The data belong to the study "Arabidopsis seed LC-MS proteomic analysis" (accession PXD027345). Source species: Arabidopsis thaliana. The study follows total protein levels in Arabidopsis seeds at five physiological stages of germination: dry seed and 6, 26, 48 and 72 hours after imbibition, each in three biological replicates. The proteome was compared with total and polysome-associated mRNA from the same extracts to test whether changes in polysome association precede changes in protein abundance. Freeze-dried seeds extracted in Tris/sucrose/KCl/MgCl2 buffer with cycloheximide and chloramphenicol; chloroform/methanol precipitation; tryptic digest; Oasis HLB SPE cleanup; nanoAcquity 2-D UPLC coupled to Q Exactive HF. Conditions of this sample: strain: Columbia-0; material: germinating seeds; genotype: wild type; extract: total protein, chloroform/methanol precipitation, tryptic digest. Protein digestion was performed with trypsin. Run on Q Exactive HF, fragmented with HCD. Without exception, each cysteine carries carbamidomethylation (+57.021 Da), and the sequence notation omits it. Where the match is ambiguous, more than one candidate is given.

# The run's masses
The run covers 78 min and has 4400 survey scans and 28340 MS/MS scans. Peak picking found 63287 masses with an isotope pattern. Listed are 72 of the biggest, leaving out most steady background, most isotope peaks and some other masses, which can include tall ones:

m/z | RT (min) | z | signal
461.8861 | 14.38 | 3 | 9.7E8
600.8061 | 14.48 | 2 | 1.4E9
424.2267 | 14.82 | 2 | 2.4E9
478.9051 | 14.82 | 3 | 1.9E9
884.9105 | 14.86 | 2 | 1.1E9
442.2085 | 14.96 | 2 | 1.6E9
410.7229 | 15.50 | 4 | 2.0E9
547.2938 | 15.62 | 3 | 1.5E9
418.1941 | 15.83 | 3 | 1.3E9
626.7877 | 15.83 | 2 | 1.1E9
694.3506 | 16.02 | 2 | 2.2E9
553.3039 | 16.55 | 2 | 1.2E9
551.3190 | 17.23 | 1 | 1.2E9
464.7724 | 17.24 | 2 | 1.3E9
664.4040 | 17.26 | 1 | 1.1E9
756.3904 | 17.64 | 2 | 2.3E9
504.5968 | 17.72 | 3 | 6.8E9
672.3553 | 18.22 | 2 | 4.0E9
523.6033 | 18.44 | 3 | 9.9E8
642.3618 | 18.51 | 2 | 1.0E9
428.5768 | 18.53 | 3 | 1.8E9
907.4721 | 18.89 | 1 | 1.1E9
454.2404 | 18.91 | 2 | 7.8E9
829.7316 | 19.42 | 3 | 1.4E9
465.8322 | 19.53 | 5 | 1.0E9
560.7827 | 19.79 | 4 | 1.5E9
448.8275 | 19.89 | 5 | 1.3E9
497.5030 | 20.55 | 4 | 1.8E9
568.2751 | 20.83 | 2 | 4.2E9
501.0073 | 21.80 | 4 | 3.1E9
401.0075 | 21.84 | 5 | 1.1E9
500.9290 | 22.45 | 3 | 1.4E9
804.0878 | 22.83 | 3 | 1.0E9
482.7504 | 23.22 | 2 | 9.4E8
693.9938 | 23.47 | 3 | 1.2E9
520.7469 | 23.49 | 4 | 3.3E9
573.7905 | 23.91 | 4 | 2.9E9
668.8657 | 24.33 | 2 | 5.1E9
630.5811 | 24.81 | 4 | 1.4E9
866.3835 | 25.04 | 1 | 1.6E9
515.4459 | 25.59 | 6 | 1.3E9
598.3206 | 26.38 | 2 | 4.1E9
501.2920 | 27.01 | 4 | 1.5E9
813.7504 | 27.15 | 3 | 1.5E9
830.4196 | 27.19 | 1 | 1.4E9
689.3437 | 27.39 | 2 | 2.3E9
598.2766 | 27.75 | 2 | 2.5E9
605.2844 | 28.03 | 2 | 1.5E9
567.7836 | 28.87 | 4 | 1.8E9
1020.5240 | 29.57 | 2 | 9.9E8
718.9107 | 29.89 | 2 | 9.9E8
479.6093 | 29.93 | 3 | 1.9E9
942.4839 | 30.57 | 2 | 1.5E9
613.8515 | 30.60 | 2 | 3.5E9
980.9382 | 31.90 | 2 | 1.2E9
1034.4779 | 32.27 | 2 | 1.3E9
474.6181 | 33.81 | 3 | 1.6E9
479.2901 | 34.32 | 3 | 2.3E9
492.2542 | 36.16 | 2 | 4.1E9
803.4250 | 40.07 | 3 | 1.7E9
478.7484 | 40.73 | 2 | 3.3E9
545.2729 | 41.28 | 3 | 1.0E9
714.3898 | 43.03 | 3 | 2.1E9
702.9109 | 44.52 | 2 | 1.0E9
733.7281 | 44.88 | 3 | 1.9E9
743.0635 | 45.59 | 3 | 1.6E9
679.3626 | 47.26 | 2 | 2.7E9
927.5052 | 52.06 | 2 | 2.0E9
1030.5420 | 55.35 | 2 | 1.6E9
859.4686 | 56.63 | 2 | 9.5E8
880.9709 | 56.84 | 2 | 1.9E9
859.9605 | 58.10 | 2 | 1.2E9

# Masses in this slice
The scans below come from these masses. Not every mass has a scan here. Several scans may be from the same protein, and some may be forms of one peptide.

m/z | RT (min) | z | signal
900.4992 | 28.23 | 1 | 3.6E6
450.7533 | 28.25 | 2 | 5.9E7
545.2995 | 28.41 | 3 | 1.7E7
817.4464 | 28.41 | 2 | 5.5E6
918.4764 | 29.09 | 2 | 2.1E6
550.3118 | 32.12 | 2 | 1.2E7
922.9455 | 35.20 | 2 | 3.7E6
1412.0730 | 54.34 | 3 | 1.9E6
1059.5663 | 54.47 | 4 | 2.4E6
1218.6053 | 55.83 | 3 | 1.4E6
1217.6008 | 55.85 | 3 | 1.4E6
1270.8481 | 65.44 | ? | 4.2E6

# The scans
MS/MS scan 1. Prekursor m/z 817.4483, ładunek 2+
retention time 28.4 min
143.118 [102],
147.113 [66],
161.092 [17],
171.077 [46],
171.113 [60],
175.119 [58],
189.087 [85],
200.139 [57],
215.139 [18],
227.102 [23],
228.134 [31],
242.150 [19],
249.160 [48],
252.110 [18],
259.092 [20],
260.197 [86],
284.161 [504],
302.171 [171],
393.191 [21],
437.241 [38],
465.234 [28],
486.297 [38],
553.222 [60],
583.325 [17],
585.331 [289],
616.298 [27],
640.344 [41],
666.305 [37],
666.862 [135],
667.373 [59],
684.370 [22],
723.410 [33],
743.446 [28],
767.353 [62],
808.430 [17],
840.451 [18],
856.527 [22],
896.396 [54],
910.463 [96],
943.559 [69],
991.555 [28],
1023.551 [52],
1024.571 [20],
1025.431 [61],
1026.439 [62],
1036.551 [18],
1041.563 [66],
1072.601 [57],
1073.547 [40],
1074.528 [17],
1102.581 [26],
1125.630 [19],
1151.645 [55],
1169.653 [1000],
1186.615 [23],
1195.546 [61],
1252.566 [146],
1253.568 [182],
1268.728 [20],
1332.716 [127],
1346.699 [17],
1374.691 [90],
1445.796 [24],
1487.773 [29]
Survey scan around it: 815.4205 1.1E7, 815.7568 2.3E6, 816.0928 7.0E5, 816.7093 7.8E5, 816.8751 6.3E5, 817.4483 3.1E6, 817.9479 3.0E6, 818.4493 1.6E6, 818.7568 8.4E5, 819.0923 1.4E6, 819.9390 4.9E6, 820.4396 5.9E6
Fragment annotation: 147.113 is y1; 260.197 is y2; 486.297 is y4; 743.446 is y6; 856.527 is y7; 943.559 is y8; 1072.601 is y9; 1169.653 is y10; 585.331 is y10^2; 1332.716 is y11; 666.862 is y11^2; 1445.796 is y12; 723.410 is y12^2; 189.087 is b2; 302.171 is b3; 465.234 is b4; 1374.691 is b12; 1487.773 is b13; 1151.645 is y10-18; 171.077 is b2-18; 284.161 is b3-18; 161.092 is a2; 437.241 is a4; 1346.699 is a12; 215.139 is int(TL); 227.102 is int(PE); 583.325 is int(PESIR); 684.370 is int(PESIRT)
Best hit: STLYPESIRTPEIK, probability 99%

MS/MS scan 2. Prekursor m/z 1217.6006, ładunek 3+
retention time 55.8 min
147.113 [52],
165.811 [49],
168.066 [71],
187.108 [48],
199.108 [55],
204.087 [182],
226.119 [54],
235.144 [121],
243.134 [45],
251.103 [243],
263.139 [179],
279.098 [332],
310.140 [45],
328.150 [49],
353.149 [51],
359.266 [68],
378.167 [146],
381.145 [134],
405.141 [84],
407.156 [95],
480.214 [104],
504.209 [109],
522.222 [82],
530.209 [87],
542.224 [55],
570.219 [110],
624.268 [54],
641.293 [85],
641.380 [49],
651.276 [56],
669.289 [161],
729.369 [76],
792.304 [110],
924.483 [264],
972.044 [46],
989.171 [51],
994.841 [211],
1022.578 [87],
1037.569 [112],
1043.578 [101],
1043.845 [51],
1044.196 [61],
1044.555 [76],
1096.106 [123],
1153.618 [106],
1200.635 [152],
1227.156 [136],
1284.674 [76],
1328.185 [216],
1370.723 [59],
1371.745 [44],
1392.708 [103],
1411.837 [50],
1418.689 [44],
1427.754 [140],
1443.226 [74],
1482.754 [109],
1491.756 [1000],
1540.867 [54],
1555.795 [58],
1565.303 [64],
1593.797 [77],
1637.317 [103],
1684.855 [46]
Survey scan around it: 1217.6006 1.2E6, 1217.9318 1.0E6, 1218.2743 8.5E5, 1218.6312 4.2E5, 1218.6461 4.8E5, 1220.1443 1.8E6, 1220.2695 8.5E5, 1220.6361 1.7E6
Fragment annotation: 147.113 is y1; 359.266 is y3; 1043.578 is y10; 1411.837 is y13; 1540.867 is y14; 972.044 is y18^2; 1022.578 is y19^2; 1096.106 is y20^2; 1153.618 is y21^2; 1227.156 is y22^2; 1284.674 is y23^2; 1328.185 is y24^2; 1392.708 is y25^2; 1443.226 is y26^2; 1491.756 is y27^2; 1565.303 is y28^2; 1593.797 is y29^2; 1637.317 is y30^2; 279.098 is b2; 378.167 is b3; 522.222 is b5; 669.289 is b6; 1482.754 is y27-18^2; 504.209 is b5-18; 651.276 is b6-18; 251.103 is a2; 641.293 is a6; 187.108 is int(VS); 199.108 is int(PT); 235.144 is int(YV-28); 243.134 is int(EL); 263.139 is int(YV); 310.140 is int(PTE-18); 328.150 is int(PTE); 530.209 is int(PTESD)
Best hit: DYVSGFPTESDFDFTTTTVELRVPEGTNSVLVK, probability 99%

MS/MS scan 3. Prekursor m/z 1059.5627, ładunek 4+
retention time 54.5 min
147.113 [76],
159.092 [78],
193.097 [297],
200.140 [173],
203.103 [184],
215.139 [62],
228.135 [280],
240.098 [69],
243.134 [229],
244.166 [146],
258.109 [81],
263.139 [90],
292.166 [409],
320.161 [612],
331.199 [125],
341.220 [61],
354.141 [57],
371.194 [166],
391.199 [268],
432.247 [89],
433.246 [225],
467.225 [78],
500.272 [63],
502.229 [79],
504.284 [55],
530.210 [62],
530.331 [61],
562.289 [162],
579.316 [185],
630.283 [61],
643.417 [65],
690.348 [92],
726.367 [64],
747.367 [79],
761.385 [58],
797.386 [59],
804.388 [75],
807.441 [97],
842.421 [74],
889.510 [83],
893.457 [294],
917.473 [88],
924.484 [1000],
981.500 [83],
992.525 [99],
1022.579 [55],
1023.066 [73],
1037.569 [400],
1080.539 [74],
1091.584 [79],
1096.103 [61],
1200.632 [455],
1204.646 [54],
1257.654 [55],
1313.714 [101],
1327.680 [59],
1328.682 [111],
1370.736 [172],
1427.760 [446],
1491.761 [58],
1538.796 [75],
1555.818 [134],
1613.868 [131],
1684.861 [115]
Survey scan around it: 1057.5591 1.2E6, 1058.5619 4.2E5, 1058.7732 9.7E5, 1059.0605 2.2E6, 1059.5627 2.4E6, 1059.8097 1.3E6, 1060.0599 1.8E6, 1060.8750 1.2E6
Fragment annotation: 147.113 is y1; 1022.579 is y19^2; 1096.103 is y20^2; 1491.761 is y27^2; 228.135 is b2; 341.220 is b3; 200.140 is a2
Best hit: QVILKDYVSGFPTESDFDFTTTTVELRVPEGTNSVLVK selected as M+3, probability 60% or none of these, probability 40%

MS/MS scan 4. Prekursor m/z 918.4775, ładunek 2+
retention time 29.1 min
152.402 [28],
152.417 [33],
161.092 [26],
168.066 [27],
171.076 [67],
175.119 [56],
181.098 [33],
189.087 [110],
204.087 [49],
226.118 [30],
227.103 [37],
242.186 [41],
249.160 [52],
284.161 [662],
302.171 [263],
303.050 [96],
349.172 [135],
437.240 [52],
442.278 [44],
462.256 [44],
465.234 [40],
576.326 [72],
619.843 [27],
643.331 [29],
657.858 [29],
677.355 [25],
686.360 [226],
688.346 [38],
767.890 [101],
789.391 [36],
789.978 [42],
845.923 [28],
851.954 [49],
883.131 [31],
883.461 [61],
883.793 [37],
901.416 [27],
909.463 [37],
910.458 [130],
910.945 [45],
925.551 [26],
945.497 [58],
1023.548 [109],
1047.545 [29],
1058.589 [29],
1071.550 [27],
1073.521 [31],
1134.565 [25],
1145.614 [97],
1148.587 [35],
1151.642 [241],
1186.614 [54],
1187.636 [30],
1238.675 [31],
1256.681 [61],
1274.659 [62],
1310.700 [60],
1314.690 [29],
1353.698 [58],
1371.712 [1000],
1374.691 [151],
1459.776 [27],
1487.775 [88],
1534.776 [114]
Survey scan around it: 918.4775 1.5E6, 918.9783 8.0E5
Against scan 1, the neutral mass is about 202.06 Da heavier. Recurring here: that scan's b2, b3, b4, b12 and b13. Moved by the same mass: that scan's y1 to 349.172 (y3 here), y2 to 462.256 (y4 here), y4 to 688.346 (y6 here), y6 to 945.497 (y8 here), y7 to 1058.589 (y9 here).
Fragment annotation: 349.172 is y3; 462.256 is y4; 688.346 is y6; 945.497 is y8; 1058.589 is y9; 1145.614 is y10; 1274.659 is y11; 1371.712 is y12; 686.360 is y12^2; 1534.776 is y13; 767.890 is y13^2; 189.087 is b2; 302.171 is b3; 465.234 is b4; 1047.545 is b9; 1148.587 is b10; 1374.691 is b12; 1487.775 is b13; 851.954 is b15^2; 1353.698 is y12-18; 677.355 is y12-18^2; 171.076 is b2-18; 284.161 is b3-18; 161.092 is a2; 437.240 is a4; 1459.776 is a13; 909.463 is precursor-18^2; 227.103 is int(PE); 242.186 is int(IK)
Best hit: STLYPESIRTPEIKSD, probability 99%

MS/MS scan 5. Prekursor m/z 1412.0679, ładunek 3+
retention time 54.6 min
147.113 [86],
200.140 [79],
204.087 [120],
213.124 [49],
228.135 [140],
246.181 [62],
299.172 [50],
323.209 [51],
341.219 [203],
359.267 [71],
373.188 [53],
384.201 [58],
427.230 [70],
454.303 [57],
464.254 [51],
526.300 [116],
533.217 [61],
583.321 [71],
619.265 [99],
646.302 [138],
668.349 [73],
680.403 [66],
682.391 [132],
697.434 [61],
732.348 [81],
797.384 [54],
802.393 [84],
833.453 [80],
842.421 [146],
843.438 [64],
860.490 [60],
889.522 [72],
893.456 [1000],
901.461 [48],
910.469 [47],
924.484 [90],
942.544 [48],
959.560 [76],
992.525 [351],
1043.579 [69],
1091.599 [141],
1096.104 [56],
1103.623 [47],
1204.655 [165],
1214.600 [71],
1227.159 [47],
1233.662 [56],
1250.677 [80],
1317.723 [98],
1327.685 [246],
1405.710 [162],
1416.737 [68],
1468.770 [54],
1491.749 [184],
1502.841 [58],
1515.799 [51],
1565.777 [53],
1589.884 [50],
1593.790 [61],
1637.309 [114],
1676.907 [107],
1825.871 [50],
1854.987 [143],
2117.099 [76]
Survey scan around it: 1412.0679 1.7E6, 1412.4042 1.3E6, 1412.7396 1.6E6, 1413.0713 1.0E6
Fragment annotation: 147.113 is y1; 246.181 is y2; 359.267 is y3; 1043.579 is y10; 1096.104 is y20^2; 1227.159 is y22^2; 1491.749 is y27^2; 1593.790 is y29^2; 1637.309 is y30^2; 1825.871 is y33^2; 228.135 is b2; 341.219 is b3; 454.303 is b4; 697.434 is b6; 860.490 is b7; 959.560 is b8; 1103.623 is b10; 1250.677 is b11; 323.209 is b3-18; 680.403 is b6-17; 942.544 is b8-17; 1233.662 is b11-17; 200.140 is a2; 1405.710 is precursor-17^3
Best hit: QVILKDYVSGFPTESDFDFTTTTVELRVPEGTNSVLVK selected as M+2, probability 90%

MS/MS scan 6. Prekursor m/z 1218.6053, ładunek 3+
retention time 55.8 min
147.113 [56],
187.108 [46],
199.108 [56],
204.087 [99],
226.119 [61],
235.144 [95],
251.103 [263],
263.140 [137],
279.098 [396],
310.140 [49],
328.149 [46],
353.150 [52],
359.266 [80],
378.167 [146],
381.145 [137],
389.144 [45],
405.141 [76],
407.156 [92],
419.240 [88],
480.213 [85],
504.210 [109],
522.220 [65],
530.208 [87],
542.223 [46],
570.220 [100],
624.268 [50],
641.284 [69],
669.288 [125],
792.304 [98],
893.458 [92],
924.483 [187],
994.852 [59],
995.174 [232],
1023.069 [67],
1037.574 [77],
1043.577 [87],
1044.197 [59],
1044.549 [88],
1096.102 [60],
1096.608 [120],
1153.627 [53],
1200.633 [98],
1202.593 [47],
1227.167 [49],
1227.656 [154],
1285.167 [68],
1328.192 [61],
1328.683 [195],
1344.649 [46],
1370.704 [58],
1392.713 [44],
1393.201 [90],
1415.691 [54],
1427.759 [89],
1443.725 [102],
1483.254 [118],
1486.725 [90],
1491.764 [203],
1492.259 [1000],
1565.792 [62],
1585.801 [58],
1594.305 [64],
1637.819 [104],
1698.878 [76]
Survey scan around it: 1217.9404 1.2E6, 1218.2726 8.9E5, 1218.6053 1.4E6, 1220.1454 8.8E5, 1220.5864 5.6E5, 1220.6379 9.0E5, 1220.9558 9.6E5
Fragment annotation: 147.113 is y1; 359.266 is y3; 1044.549 is y10; 1023.069 is y19^2; 1096.608 is y20^2; 1227.656 is y22^2; 1285.167 is y23^2; 1328.683 is y24^2; 1393.201 is y25^2; 1443.725 is y26^2; 1492.259 is y27^2; 1565.792 is y28^2; 1594.305 is y29^2; 1637.819 is y30^2; 279.098 is b2; 378.167 is b3; 522.220 is b5; 669.288 is b6; 1483.254 is y27-18^2; 1585.801 is y29-17^2; 504.210 is b5-18; 1344.649 is b24-17^2; 251.103 is a2; 187.108 is int(VS); 199.108 is int(PT); 235.144 is int(YV-28); 263.140 is int(YV)
Best hit: DYVSGFPTESDFDFTTTTVELRVPEGTN[+0.9840]SVLVK selected as M+2, probability 90%

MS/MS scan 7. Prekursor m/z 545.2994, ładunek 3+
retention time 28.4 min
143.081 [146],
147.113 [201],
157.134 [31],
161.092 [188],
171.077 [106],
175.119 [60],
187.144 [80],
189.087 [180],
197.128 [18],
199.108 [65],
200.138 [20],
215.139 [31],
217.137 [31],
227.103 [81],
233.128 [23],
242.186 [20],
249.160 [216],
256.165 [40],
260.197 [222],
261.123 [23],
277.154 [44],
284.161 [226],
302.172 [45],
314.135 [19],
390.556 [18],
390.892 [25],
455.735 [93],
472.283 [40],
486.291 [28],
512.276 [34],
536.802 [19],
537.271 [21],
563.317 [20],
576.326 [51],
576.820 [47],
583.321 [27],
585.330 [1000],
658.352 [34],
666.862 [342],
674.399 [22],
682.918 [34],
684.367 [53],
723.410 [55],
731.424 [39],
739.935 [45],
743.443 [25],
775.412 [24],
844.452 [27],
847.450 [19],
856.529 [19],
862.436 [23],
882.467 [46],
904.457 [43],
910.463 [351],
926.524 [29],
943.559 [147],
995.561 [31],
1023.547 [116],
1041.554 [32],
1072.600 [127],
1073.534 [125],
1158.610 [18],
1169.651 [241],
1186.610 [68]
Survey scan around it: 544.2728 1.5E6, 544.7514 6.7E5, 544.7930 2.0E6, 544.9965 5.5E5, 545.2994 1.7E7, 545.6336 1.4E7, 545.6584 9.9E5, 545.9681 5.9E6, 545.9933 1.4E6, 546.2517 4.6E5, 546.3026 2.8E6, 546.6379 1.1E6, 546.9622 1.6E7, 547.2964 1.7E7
Same neutral mass as scan 1, in a different charge state and at about the same time. Shared peaks include scan 1's y6, y7, y8, y9, y10, y10^2, y11^2 and y12^2.
Fragment annotation: 147.113 is y1; 260.197 is y2; 486.291 is y4; 743.443 is y6; 856.529 is y7; 943.559 is y8; 472.283 is y8^2; 1072.600 is y9; 536.802 is y9^2; 1169.651 is y10; 585.330 is y10^2; 666.862 is y11^2; 723.410 is y12^2; 189.087 is b2; 302.172 is b3; 242.186 is y2-18; 926.524 is y8-17; 576.326 is y10-18^2; 576.820 is y10-17^2; 658.352 is y11-17^2; 171.077 is b2-18; 284.161 is b3-18; 161.092 is a2; 187.144 is int(TL-28); 197.128 is int(TL-18); 199.108 is int(TP); 215.139 is int(TL); 227.103 is int(PE); 233.128 is int(YP-28); 249.160 is int(LY-28); 261.123 is int(YP); 277.154 is int(LY); 314.135 is int(PES); 583.321 is int(PESIR); 684.367 is int(PESIRT)
Best hit: STLYPESIRTPEIK, probability 99%

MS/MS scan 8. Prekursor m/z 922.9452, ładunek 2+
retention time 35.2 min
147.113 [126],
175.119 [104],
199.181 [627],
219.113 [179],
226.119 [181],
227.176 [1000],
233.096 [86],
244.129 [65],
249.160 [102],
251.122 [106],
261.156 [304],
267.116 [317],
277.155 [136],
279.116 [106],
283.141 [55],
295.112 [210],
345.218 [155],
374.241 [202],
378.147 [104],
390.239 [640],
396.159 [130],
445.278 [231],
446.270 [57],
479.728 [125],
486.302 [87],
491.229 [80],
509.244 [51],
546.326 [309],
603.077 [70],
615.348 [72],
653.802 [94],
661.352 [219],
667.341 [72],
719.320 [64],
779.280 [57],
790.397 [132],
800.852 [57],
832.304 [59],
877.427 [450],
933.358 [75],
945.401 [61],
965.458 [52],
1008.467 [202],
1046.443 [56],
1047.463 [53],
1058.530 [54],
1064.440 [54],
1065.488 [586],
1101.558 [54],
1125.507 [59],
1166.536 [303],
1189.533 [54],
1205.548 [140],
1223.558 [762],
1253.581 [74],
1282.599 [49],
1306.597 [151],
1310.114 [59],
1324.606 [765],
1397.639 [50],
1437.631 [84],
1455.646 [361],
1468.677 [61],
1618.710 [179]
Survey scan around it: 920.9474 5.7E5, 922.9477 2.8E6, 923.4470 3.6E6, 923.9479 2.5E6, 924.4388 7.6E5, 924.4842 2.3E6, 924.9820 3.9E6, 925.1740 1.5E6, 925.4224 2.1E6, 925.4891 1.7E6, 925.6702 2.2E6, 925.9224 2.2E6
Fragment annotation: 147.113 is y1; 261.156 is y2; 374.241 is y3; 445.278 is y4; 546.326 is y5; 661.352 is y6; 790.397 is y7; 877.427 is y8; 1008.467 is y9; 1065.488 is y10; 1166.536 is y11; 1223.558 is y12; 1324.606 is y13; 1455.646 is y14; 1618.710 is y15; 227.176 is b2; 390.239 is b3; 244.129 is y2-17; 1205.548 is y12-18; 1306.597 is y13-18; 653.802 is y13-18^2; 1437.631 is y14-18; 719.320 is y14-18^2; 800.852 is y15-18^2; 199.181 is a2; 233.096 is int(MT); 249.160 is int(LY-28); 267.116 is int(YM-28); 277.155 is int(LY); 295.112 is int(YM); 378.147 is int(YMT-18); 396.159 is int(YMT); 509.244 is int(LYMT)
Best hit: LLYMTGTGMSEDTALNK, probability 99%

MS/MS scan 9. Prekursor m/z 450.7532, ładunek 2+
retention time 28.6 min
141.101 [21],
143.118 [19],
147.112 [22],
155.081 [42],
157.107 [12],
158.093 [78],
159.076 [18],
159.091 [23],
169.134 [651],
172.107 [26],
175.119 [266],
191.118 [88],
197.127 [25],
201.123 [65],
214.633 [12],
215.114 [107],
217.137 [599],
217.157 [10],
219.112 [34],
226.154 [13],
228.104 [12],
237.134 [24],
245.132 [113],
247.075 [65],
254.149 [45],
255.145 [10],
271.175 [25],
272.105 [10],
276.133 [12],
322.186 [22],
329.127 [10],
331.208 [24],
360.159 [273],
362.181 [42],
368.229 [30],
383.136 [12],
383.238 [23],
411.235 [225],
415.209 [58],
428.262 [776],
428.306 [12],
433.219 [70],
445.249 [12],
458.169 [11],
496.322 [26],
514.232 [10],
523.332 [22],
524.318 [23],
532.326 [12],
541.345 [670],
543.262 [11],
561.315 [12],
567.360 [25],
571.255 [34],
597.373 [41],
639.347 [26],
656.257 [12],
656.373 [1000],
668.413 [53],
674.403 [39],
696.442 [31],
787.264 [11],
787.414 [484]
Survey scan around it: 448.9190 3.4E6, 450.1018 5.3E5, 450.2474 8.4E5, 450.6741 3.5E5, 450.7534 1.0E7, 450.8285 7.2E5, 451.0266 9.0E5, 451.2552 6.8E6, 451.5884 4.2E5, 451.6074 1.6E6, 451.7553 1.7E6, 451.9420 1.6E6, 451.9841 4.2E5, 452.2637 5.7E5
Fragment annotation: 175.119 is y1; 331.208 is y3; 428.262 is y4; 214.633 is y4^2; 541.345 is y5; 271.175 is y5^2; 656.373 is y6; 787.414 is y7; 245.132 is b2; 360.159 is b3; 157.107 is y1-18; 158.093 is y1-17; 411.235 is y4-17; 524.318 is y5-17; 639.347 is y6-17; 217.137 is a2; 155.081 is int(PG); 247.075 is int(MD); 254.149 is int(PGV)
Best hit: IMDIPGVR, probability 99%

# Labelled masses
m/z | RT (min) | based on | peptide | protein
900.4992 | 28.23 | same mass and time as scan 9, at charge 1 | IMDIPGVR | HSD1
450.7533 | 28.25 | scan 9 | IMDIPGVR | HSD1
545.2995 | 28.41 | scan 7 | STLYPESIRTPEIK | HSD1
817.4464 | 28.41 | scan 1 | STLYPESIRTPEIK | HSD1
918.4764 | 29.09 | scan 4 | STLYPESIRTPEIKSD | HSD1
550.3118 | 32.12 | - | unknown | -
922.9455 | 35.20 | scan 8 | LLYMTGTGMSEDTALNK | HSD1
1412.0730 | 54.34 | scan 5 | QVILKDYVSGFPTESDFDFTTTTVELRVPEGTNSVLVK selected as M+2 | AER
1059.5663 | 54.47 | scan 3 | QVILKDYVSGFPTESDFDFTTTTVELRVPEGTNSVLVK selected as M+3 (uncertain) | AER, if the peptide is right
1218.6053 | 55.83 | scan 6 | DYVSGFPTESDFDFTTTTVELRVPEGTN[+0.9840]SVLVK selected as M+2 | AER
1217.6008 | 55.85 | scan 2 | DYVSGFPTESDFDFTTTTVELRVPEGTNSVLVK | AER
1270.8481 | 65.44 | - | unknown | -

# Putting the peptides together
- Scans 1, 4, 7, 8 and 9: 4 peptides of 11-beta-hydroxysteroid dehydrogenase 1A (HSD1, P0DKC5). These scans cover residues 308-324 and 326-349 of its 349 residues.
- Scans 2, 5 and 6: 2 peptides of NADPH-dependent oxidoreductase 2-alkenal reductase (AER, Q39172). These scans cover residues 7-44 of its 345 residues. Scan 3 may belong here too.